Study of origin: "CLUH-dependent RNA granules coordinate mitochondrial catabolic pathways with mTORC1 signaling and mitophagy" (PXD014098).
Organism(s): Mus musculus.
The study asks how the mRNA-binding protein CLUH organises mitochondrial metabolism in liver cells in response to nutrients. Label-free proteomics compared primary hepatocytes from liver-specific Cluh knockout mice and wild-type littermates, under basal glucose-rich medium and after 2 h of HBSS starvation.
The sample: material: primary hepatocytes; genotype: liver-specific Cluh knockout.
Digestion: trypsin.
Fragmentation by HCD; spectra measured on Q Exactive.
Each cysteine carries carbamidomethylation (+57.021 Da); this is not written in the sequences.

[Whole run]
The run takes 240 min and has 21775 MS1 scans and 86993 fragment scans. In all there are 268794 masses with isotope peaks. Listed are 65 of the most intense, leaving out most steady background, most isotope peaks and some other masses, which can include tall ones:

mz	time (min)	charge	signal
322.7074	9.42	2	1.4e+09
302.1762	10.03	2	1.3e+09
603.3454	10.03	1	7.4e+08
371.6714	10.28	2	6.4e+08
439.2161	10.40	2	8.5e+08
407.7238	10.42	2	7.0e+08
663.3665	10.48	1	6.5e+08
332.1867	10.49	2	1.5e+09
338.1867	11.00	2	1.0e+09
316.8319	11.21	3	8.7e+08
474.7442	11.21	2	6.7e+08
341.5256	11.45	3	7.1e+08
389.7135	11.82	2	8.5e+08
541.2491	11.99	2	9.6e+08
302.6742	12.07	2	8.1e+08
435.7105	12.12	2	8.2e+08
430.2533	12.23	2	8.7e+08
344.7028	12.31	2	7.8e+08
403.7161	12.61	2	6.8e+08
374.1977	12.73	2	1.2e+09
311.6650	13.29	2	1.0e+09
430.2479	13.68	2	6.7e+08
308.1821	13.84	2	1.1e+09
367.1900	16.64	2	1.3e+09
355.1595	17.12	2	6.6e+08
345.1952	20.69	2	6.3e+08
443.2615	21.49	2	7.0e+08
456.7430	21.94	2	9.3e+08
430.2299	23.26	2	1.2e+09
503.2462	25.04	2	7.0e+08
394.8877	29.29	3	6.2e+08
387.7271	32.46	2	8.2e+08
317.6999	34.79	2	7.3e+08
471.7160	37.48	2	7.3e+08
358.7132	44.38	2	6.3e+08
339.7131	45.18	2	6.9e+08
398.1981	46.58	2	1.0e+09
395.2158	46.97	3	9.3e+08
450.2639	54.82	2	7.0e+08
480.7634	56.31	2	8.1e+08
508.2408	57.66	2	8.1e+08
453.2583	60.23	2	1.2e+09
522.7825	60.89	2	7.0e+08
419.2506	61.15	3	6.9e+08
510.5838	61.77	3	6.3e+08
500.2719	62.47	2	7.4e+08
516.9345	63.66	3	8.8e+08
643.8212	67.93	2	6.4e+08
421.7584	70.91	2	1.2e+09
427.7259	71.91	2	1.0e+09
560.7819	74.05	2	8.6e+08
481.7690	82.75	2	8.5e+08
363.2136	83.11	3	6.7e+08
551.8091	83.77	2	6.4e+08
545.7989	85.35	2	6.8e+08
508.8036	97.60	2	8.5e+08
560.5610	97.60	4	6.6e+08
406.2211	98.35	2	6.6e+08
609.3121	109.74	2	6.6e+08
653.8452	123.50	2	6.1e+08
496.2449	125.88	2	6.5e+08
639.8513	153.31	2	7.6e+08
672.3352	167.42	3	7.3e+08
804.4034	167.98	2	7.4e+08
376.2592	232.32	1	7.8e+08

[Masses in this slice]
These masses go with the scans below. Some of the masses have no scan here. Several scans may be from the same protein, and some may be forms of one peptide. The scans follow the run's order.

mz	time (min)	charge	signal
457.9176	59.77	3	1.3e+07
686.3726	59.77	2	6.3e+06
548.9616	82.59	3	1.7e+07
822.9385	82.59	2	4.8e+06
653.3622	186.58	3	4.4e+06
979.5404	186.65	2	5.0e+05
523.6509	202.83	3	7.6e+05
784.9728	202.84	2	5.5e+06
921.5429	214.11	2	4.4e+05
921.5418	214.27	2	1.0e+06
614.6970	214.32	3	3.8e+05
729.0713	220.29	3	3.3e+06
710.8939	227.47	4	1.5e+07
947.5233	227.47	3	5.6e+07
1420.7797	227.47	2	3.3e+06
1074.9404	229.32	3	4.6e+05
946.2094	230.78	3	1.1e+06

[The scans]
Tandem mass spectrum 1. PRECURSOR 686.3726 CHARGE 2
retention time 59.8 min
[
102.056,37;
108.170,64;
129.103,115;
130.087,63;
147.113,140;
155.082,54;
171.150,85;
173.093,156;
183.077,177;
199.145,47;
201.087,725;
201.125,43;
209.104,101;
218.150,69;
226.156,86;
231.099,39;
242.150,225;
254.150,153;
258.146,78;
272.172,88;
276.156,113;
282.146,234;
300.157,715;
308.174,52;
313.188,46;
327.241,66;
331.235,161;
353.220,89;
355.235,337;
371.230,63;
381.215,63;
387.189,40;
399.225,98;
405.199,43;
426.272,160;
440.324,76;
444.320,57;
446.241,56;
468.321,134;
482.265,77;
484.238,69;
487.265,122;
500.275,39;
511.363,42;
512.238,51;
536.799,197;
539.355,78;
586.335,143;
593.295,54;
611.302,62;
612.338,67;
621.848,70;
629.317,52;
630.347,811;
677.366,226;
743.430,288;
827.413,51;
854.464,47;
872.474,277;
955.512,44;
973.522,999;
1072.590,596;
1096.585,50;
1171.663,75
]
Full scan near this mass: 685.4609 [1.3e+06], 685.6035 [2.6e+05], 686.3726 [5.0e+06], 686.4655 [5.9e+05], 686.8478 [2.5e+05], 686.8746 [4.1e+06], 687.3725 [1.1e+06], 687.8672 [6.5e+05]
Sequences that fit: {"EAVVTEIPKEEK": "very strong"}
Ions assigned: a1 (102.056), y1-18 (129.103), y1-17 (130.087), y1 (147.113), internal VV-28 (171.150), a2 (173.093), b2-18 (183.077), internal VV (199.145), b2 (201.087), internal VT (201.125), internal PK (226.156), internal TE (231.099), y2-18 (258.146), y2 (276.156), b3-18 (282.146), b3 (300.157), a4 (371.230), b4-18 (381.215), y3-18 (387.189), b4 (399.225), y3 (405.199), b5-18 (482.265), internal PKEE (484.238), y8^2 (487.265), b5 (500.275), y9^2 (536.799), y10^2 (586.335), b6-18 (611.302), y5-18 (612.338), y11^2 (621.848), b6 (629.317), y5 (630.347), parent-18^2 (677.366), y6 (743.430), y7-18 (854.464), y7 (872.474), y8-18 (955.512), y8 (973.522), y9 (1072.590), b10 (1096.585), y10 (1171.663)

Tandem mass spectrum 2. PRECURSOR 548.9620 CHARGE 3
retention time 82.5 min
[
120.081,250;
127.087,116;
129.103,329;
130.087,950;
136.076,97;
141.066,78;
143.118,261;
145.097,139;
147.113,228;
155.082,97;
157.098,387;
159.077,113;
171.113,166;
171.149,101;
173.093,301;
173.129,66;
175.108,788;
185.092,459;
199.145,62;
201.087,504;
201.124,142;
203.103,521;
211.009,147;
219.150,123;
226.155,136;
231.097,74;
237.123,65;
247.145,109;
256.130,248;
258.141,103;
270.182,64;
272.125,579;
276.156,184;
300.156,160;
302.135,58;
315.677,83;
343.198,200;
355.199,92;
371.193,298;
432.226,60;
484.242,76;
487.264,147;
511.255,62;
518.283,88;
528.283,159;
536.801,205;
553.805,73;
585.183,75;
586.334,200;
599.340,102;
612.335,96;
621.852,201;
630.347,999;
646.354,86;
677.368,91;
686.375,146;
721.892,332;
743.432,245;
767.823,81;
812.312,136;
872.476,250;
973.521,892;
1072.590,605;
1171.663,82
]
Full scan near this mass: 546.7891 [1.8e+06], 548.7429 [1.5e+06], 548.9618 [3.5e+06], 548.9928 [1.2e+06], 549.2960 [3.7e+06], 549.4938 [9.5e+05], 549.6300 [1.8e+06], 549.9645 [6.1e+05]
Compared with scan 1, this peptide measures about 273.13 Da heavier. Shared peaks include scan 1's y7, y8, y8^2, y9, y9^2, y10, y10^2 and y11^2.
Sequences that fit: {"TTAEAVVTEIPKEEK": "very strong"}
Ions assigned: y1-18 (129.103), y1-17 (130.087), internal AV-28 (143.118), internal TA-28 (145.097), y1 (147.113), internal TA-18 (155.082), internal AV (171.113), internal VV-28 (171.149), internal TA (173.093), internal VT-28 (173.129), a2 (175.108), b2-18 (185.092), internal VV (199.145), internal AE (201.087), internal VT (201.124), b2 (203.103), internal PK (226.155), internal TE (231.097), b3-18 (256.130), internal AVV (270.182), internal AEA (272.125), y2 (276.156), internal EAV (300.156), internal TAE (302.135), y5^2 (315.677), internal PKE (355.199), internal AEAV (371.193), internal PKEE (484.242), y8^2 (487.264), y9-17^2 (528.283), y9^2 (536.801), y10^2 (586.334), y5-18 (612.335), y11^2 (621.852), y5 (630.347), y12-18^2 (677.368), y12^2 (686.375), y13^2 (721.892), y6 (743.432), y7 (872.476), y8 (973.521), y9 (1072.590), y10 (1171.663)

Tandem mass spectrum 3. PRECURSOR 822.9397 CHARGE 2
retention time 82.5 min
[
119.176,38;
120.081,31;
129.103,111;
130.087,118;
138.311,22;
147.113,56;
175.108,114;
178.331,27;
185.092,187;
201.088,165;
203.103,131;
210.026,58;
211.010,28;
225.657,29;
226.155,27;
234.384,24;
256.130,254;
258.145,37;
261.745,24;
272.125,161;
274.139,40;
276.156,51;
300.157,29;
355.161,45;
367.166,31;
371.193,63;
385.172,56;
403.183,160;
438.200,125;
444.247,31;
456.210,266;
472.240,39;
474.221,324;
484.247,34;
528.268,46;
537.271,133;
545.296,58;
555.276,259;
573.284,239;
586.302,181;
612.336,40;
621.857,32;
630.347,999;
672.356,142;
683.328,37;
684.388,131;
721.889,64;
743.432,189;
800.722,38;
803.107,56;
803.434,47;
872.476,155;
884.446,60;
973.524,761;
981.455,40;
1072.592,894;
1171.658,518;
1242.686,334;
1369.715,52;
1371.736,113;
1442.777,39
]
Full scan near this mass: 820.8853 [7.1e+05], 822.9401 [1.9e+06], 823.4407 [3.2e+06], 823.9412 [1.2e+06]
The same neutral mass as scan 2, at another charge and at about the same time. Shared peaks include scan 2's y5, y6, y7, y8, y9, y10, y11^2 and y13^2.
Sequences that fit: {"TTAEAVVTEIPKEEK": "very strong"}
Ions assigned: y1-18 (129.103), y1-17 (130.087), y1 (147.113), a2 (175.108), b2-18 (185.092), internal AE (201.088), b2 (203.103), internal PK (226.155), b3-18 (256.130), y2-18 (258.145), internal AEA (272.125), b3 (274.139), y2 (276.156), internal EAV (300.157), internal AEAV (371.193), b4-18 (385.172), b4 (403.183), b5-18 (456.210), b5 (474.221), a6 (545.296), b6-18 (555.276), b6 (573.284), y5-18 (612.336), y11^2 (621.857), y5 (630.347), b7 (672.356), y13^2 (721.889), y6 (743.432), y7 (872.476), b9-18 (884.446), y8 (973.524), y9 (1072.592), y10 (1171.658), y11 (1242.686), b13 (1369.715), y12 (1371.736), y13 (1442.777)

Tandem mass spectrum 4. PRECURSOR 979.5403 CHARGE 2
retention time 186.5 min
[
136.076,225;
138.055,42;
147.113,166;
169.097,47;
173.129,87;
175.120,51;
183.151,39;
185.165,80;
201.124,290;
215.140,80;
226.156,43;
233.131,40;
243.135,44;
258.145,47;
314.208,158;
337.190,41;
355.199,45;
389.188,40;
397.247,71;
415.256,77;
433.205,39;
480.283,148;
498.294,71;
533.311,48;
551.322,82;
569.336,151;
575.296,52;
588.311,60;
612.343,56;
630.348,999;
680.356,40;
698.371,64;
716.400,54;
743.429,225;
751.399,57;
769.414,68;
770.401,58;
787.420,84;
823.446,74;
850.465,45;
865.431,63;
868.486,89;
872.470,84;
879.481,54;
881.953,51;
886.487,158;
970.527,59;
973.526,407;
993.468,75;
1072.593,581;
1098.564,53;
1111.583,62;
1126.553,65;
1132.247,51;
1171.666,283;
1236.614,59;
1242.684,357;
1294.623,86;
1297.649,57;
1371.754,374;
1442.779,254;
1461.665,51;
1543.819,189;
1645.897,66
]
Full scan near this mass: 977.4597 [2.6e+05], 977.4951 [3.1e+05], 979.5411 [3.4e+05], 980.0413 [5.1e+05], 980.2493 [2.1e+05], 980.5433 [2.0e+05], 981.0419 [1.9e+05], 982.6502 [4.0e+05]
Relative to scan 3, this peptide measures about 313.20 Da heavier. Recurring here: that scan's y6, y7, y8, y9, y10, y11, y12 and y13. Shifted by that mass: that scan's b5 to 787.420 (b8 here), b6 to 886.487 (b9 here).
Sequences that fit: {"SLLTTAEAVVTEIPKEEK": "very strong"}
Ions assigned: y1 (147.113), a2 (173.129), b2 (201.124), internal LT (215.140), internal PK (226.156), internal EI (243.135), y2-18 (258.145), b3 (314.208), internal PKE-18 (337.190), internal PKE (355.199), b4-18 (397.247), b4 (415.256), b5-18 (498.294), b6-18 (569.336), y5-18 (612.343), y5 (630.348), b7-18 (698.371), y6 (743.429), b8-18 (769.414), b8 (787.420), b9-18 (868.486), y7 (872.470), y16^2 (879.481), b9 (886.487), parent-18^2 (970.527), y8 (973.526), y9 (1072.593), y10 (1171.666), y11 (1242.684), y12 (1371.754), y13 (1442.779), y14 (1543.819)

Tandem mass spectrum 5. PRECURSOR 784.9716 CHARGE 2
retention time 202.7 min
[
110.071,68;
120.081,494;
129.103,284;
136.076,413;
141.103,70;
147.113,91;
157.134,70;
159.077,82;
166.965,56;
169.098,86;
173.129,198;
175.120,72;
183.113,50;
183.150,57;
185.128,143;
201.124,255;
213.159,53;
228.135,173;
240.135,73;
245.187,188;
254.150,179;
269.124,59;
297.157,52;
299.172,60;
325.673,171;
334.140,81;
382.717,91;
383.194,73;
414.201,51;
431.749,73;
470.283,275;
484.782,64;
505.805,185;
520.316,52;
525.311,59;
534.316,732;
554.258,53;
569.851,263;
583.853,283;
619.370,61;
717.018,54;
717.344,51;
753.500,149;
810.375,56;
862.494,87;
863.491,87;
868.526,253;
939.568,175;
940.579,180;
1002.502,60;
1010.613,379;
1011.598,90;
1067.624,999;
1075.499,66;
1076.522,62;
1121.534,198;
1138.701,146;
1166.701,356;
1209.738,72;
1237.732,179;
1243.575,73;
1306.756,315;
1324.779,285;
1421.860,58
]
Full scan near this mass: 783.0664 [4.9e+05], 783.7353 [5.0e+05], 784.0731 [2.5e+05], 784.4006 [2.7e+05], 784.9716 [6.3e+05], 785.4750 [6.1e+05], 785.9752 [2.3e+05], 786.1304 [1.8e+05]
Sequences that fit: {"VVRTALLDAAGVASLL": "very strong"}
Ions assigned: internal AL-28 (157.134), internal AS (159.077), internal SL-28 (173.129), internal SL-18 (183.113), internal AL (185.128), internal SL (201.124), internal AGV (228.135), y2 (245.187), internal AAGV (299.172), b9^2 (470.283), b10^2 (505.805), b11-18^2 (525.311), b11^2 (534.316), b12^2 (583.853), b13^2 (619.370), b7 (753.500), b8 (868.526), b9 (939.568), b9+i (940.579), b10 (1010.613), b11 (1067.624), a12 (1138.701), b12 (1166.701), a13 (1209.738), b13 (1237.732), b14-18 (1306.756)

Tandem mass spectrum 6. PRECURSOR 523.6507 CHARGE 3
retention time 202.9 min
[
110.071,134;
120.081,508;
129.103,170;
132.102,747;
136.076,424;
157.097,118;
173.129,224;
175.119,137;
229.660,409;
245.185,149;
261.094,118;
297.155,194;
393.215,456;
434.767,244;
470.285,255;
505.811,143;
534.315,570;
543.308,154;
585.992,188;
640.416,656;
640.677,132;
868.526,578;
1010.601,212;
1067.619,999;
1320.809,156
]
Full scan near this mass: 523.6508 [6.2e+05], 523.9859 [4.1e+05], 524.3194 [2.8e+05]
Same neutral mass as scan 5, at another charge and at about the same time. Shared peaks include scan 5's b8, b9^2, b10, b11, b11^2 and y2.
Sequences that fit: {"VVRTALLDAAGVASLL": "strong"}
Ions assigned: internal GV-28 (129.103), y1 (132.102), internal GV (157.097), y2 (245.185), b8^2 (434.767), b9^2 (470.285), b11^2 (534.315), b6 (640.416), b8 (868.526), b10 (1010.601), b11 (1067.619)

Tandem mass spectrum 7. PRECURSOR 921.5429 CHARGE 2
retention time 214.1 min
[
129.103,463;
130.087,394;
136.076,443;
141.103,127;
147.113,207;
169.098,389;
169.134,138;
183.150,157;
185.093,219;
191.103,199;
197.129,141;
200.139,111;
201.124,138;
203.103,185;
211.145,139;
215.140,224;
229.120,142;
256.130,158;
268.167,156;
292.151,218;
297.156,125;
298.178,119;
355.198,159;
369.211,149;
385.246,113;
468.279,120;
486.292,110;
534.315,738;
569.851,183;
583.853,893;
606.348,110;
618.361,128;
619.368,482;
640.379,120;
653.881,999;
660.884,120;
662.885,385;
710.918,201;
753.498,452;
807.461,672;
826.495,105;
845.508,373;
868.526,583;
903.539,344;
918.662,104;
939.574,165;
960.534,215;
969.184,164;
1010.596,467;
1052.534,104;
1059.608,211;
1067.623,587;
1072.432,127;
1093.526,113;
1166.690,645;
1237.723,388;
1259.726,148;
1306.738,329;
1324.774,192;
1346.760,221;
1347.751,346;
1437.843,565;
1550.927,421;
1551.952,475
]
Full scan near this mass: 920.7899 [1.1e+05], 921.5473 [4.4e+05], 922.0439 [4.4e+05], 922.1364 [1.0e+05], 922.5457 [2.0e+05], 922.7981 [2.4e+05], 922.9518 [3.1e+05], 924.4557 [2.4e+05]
Against scan 6, the neutral mass is about 273.14 Da heavier. Shared peaks include scan 6's b8, b10, b11 and b11^2.
Sequences that fit: {"VVRTALLDAAGVASLLTTA": "very strong"}
Ions assigned: internal TT-18 (185.093), y2 (191.103), internal LT-18 (197.129), internal SL (201.124), internal TT (203.103), internal LT (215.140), internal LD (229.120), y3 (292.151), internal ASLL (385.246), b11^2 (534.315), b12^2 (583.853), b13^2 (619.368), b14-18^2 (653.881), b14^2 (662.885), b15-17^2 (710.918), b7 (753.498), b17^2 (826.495), b8 (868.526), b10 (1010.596), b11 (1067.623), b12 (1166.690), b13 (1237.723), b14-18 (1306.738), b15 (1437.843), b16 (1550.927)

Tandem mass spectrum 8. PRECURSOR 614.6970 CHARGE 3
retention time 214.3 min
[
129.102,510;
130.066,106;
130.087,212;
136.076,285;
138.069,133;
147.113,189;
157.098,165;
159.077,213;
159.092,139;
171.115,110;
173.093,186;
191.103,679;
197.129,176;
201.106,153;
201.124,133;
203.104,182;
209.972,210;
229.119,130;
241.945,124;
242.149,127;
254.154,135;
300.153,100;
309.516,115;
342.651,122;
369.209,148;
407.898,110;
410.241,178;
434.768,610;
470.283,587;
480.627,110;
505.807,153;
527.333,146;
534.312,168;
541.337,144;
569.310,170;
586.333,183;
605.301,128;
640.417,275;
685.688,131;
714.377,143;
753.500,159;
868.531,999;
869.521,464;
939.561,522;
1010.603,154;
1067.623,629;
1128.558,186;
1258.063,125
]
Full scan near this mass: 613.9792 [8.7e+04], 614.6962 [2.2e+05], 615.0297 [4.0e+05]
The same neutral mass as scan 7, at another charge and at about the same time. Shared peaks include that scan's b7, b8, b10, b11, b11^2 and y2.
Sequences that fit: {"VVRTALLDAAGVASLLTTA": "strong"}
Ions assigned: internal GV-28 (129.102), internal GV (157.098), internal AS (159.077), internal VA (171.115), y2-18 (173.093), y2 (191.103), internal SL (201.124), internal TT (203.104), internal LD (229.119), b8^2 (434.768), b9^2 (470.283), b10^2 (505.807), b5 (527.333), b11^2 (534.312), b6 (640.417), b7 (753.500), b8 (868.531), b9 (939.561), b10 (1010.603), b11 (1067.623)

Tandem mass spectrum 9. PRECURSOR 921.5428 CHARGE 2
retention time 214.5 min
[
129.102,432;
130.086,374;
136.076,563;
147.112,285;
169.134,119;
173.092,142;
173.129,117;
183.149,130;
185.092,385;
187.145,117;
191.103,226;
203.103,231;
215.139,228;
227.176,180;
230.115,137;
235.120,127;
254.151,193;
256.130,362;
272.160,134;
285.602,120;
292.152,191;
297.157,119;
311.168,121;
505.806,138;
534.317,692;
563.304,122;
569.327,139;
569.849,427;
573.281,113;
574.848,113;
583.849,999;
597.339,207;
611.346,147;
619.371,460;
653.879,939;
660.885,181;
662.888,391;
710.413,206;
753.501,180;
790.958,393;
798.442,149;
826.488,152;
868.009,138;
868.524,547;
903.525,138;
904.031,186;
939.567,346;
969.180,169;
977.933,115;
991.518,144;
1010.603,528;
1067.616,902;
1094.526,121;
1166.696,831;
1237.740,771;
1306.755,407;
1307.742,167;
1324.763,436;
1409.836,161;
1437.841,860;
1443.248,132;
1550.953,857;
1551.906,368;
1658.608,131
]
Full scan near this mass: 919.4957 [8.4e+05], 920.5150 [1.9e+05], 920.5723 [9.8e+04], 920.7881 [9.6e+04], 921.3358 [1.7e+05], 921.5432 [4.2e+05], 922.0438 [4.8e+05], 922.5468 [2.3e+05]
The same precursor as scan 7 and at about the same time. Recurring here: that scan's b13, b13^2, b14^2, b15, b16, b17^2, y2 and y3.
Sequences that fit: {"VVRTALLDAAGVASLLTTA": "very strong"}
Ions assigned: y2-18 (173.092), internal TT-18 (185.092), internal LT-28 (187.145), y2 (191.103), internal TT (203.103), internal LT (215.139), internal LL (227.176), internal ASL-18 (254.151), internal ASL (272.160), y3 (292.152), b10^2 (505.806), b11^2 (534.317), b12-18^2 (574.848), b12^2 (583.849), b13^2 (619.371), b14-18^2 (653.879), b14^2 (662.888), b15-18^2 (710.413), b7 (753.501), b17^2 (826.488), b18-18^2 (868.009), b8 (868.524), y10 (903.525), b9 (939.567), b10 (1010.603), b11 (1067.616), b12 (1166.696), b13 (1237.740), b14-18 (1306.755), b14-17 (1307.742), b14 (1324.763), b15 (1437.841), b16 (1550.953)

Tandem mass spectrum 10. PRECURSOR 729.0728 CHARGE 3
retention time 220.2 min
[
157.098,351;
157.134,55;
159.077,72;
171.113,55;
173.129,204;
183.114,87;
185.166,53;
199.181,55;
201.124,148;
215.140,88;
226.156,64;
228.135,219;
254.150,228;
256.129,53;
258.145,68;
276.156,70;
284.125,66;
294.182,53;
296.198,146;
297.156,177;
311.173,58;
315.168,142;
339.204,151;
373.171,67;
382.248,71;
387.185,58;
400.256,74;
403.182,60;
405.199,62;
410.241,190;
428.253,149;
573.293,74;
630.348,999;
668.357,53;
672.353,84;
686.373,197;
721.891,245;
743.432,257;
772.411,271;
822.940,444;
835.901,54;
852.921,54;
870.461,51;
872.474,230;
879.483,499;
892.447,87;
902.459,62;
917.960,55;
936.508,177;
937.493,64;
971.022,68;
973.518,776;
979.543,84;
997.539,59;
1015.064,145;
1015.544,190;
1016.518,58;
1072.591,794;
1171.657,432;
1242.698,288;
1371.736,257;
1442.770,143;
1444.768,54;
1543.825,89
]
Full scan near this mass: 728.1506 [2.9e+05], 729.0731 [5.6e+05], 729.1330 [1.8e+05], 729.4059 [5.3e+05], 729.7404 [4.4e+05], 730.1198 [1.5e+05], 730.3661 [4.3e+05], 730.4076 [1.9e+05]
Relative to scan 4, this peptide measures about 227.13 Da heavier. Shared peaks include that scan's y7, y8, y9, y10, y11, y12, y14 and y16^2. Shifted by that mass: scan 4's b2 to 428.253 (b5 here).
Sequences that fit: {"GVASLLTTAEAVVTEIPKEEK": "very strong"}
Ions assigned: b2 (157.098), internal AS (159.077), internal VA (171.113), internal SL-28 (173.129), internal SL-18 (183.114), internal SL (201.124), internal LT (215.140), internal PK (226.156), b3 (228.135), y2-18 (258.145), y2 (276.156), b4-18 (297.156), b4 (315.168), internal TAEA (373.171), y3-18 (387.185), a5 (400.256), internal TTAE (403.182), y3 (405.199), b5-18 (410.241), b5 (428.253), y5 (630.348), y12^2 (686.373), y13^2 (721.891), b8 (743.432), y14^2 (772.411), y15^2 (822.940), y7 (872.474), y16^2 (879.483), y18-17^2 (971.022), y8 (973.518), y18^2 (979.543), y19^2 (1015.064), y9 (1072.591), y10 (1171.657), y11 (1242.698), y12 (1371.736), b15 (1442.770), y14 (1543.825)

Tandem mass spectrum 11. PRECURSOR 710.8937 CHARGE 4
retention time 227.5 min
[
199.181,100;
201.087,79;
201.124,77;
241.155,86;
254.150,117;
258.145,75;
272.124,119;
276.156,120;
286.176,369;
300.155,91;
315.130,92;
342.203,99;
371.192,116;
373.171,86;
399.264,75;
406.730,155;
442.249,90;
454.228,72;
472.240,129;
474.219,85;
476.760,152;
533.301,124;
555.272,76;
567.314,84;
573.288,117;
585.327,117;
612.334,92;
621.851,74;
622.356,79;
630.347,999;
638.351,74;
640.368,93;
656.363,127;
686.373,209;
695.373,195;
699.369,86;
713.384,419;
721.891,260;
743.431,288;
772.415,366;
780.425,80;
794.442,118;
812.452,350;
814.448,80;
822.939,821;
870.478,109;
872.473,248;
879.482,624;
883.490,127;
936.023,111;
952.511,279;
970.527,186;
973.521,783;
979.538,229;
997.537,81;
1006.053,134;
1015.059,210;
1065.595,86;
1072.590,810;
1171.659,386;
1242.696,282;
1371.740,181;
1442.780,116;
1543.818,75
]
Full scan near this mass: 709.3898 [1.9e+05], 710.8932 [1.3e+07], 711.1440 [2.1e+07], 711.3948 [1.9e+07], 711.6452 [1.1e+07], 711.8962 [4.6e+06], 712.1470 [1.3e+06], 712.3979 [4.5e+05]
Relative to scan 10, this peptide measures about 655.35 Da heavier. Recurring here: that scan's y12^2, y13^2, y14, y14^2, y15^2, y16^2, y18^2 and y19^2. Shifted by that mass: scan 10's b2 to 812.452 (b9 here), b3 to 883.490 (b10 here), b4 to 970.527 (b11 here).
Sequences that fit: {"TALLDAAGVASLLTTAEAVVTEIPKEEK": "very strong"}
Ions assigned: internal AE (201.087), internal SL (201.124), y2-18 (258.145), internal AEA (272.124), y2 (276.156), b3 (286.176), internal LDA (300.155), internal DAAG (315.130), internal LLD (342.203), internal LDAA (371.192), internal TAEA (373.171), b4 (399.264), b6-18 (567.314), b6 (585.327), y5-18 (612.334), y11^2 (621.851), y11^2+i (622.356), y5 (630.347), b7-18 (638.351), b7 (656.363), y12^2 (686.373), b8-18 (695.373), b8 (713.384), y13^2 (721.891), y6 (743.431), y14^2 (772.415), b9-18 (794.442), b9 (812.452), y15^2 (822.939), y16-18^2 (870.478), y7 (872.473), y16^2 (879.482), b10 (883.490), y17^2 (936.023), b11-18 (952.511), b11 (970.527), y8 (973.521), y18^2 (979.538), y19-18^2 (1006.053), y19^2 (1015.059), b12-18 (1065.595), y9 (1072.590), y10 (1171.659), y11 (1242.696), y12 (1371.740), y13 (1442.780), y14 (1543.818)

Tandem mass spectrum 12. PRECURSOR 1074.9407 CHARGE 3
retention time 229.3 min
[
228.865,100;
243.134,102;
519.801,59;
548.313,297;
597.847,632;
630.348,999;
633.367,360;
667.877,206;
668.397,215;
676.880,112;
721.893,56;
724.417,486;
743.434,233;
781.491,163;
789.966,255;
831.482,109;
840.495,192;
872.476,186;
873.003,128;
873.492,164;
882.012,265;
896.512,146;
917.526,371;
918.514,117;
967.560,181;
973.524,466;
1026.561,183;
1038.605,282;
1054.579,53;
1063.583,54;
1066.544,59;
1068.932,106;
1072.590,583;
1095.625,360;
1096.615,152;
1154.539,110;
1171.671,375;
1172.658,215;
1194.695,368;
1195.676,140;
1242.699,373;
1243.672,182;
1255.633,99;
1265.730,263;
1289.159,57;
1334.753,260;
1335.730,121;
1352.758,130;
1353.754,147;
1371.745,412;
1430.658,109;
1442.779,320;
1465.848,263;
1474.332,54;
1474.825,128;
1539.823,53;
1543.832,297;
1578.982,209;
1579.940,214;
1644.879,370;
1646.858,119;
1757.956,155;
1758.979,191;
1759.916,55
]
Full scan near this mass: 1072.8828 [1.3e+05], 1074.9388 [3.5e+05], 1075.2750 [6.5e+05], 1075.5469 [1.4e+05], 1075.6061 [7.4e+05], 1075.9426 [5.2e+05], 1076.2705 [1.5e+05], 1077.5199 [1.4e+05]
Sequences that fit: {"(+27.99)-VVRTALLDAAGVASLLTTAEAVVTEIPKEEK": "very weak", "VVRT(+27.99)ALLDAAGVASLLTTAEAVVTEIPKEEK": "very weak"}
Too few site-determining ions to place the modification firmly.
Ions assigned, taking the likeliest candidate: internal EI (243.134), b10^2 (519.801), b11^2 (548.313), b12^2 (597.847), y5 (630.348), b13^2 (633.367), b14-18^2 (667.877), b14^2 (676.880), y13^2 (721.893), b15-18^2 (724.417), y6 (743.434), b7 (781.491), b16^2 (789.966), b17-18^2 (831.482), b17^2 (840.495), y7 (872.476), b18-18^2 (882.012), b8 (896.512), b19-18^2 (917.526), b9 (967.560), y8 (973.524), b21^2 (1026.561), b10 (1038.605), y9-18 (1054.579), parent-18^3 (1068.932), y9 (1072.590), b11 (1095.625), y10 (1171.671), b12 (1194.695), y11 (1242.699), b13 (1265.730), y26^2 (1334.753), b14-17 (1335.730), b14 (1352.758), b14+i (1353.754), y12 (1371.745), y13 (1442.779), b15 (1465.848), b29^2 (1474.332), b29^2+i (1474.825), y14 (1543.832), y15 (1644.879), y16 (1757.956)

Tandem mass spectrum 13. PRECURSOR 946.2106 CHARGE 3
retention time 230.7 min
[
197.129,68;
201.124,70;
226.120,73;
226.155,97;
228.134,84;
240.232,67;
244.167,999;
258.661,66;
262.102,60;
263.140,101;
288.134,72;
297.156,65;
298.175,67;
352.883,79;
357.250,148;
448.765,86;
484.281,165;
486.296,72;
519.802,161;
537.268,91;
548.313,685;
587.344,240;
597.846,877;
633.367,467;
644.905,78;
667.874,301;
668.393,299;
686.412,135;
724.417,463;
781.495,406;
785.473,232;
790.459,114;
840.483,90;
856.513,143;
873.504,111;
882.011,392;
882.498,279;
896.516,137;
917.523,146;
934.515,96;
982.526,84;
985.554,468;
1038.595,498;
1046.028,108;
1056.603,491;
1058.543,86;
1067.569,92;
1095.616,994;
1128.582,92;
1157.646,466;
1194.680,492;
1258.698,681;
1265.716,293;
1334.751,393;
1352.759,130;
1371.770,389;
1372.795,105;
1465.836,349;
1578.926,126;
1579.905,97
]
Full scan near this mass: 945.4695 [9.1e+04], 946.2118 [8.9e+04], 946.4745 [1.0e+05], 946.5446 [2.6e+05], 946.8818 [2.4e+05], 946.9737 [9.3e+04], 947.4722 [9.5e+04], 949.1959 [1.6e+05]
Sequences that fit: {"(+27.99)-VVRTALLDAAGVASLLTTAEAVVTEIPK": "very weak", "VVRT(+27.99)ALLDAAGVASLLTTAEAVVTEIPK": "very weak"}
Too few site-determining ions to place the modification firmly.
Ions assigned, taking the likeliest candidate: internal SL (201.124), y2-18 (226.155), internal AGV (228.134), y2 (244.167), y3 (357.250), b8^2 (448.765), b4 (484.281), y4 (486.296), b10^2 (519.802), b11^2 (548.313), y5 (587.344), b12^2 (597.846), b13^2 (633.367), b14-18^2 (667.874), y6-18 (668.393), y6 (686.412), b15-18^2 (724.417), b7 (781.495), y7 (785.473), b17^2 (840.483), y8 (856.513), b18-18^2 (882.011), b18-17^2 (882.498), b8 (896.516), b19-18^2 (917.523), b20-17^2 (982.526), y9 (985.554), b10 (1038.595), y10 (1056.603), b11 (1095.616), y11 (1157.646), b12 (1194.680), y12 (1258.698), b13 (1265.716), b14-18 (1334.751), b14 (1352.759), y13 (1371.770), b15 (1465.836), b16 (1578.926)

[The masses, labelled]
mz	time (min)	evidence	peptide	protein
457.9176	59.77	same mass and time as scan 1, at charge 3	EAVVTEIPKEEK	Hspd1
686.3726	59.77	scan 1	EAVVTEIPKEEK	Hspd1
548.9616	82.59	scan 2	TTAEAVVTEIPKEEK	Hspd1
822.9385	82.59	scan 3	TTAEAVVTEIPKEEK	Hspd1
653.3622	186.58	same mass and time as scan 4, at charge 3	SLLTTAEAVVTEIPKEEK	Hspd1
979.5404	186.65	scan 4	SLLTTAEAVVTEIPKEEK	Hspd1
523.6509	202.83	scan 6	VVRTALLDAAGVASLL	Hspd1
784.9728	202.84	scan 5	VVRTALLDAAGVASLL	Hspd1
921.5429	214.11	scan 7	VVRTALLDAAGVASLLTTA	Hspd1
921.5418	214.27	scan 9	VVRTALLDAAGVASLLTTA	Hspd1
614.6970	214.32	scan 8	VVRTALLDAAGVASLLTTA	Hspd1
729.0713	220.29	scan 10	GVASLLTTAEAVVTEIPKEEK	Hspd1
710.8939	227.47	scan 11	TALLDAAGVASLLTTAEAVVTEIPKEEK	Hspd1
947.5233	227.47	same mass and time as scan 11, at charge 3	TALLDAAGVASLLTTAEAVVTEIPKEEK	Hspd1
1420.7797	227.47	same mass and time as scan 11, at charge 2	TALLDAAGVASLLTTAEAVVTEIPKEEK	Hspd1
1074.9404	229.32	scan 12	(+27.99)-VVRTALLDAAGVASLLTTAEAVVTEIPKEEK (only a guess)	Hspd1, if the peptide is right
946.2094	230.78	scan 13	(+27.99)-VVRTALLDAAGVASLLTTAEAVVTEIPK (only a guess)	Hspd1, if the peptide is right

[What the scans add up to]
- Scans 1, 2, 3, 4, 5, 6, 7, 8, 9, 10 and 11: 7 peptides of 60 kDa heat shock protein, mitochondrial (Hspd1, P63038). These scans cover residues 524-554 of its 573 residues. Scans 12 and 13 may belong here too.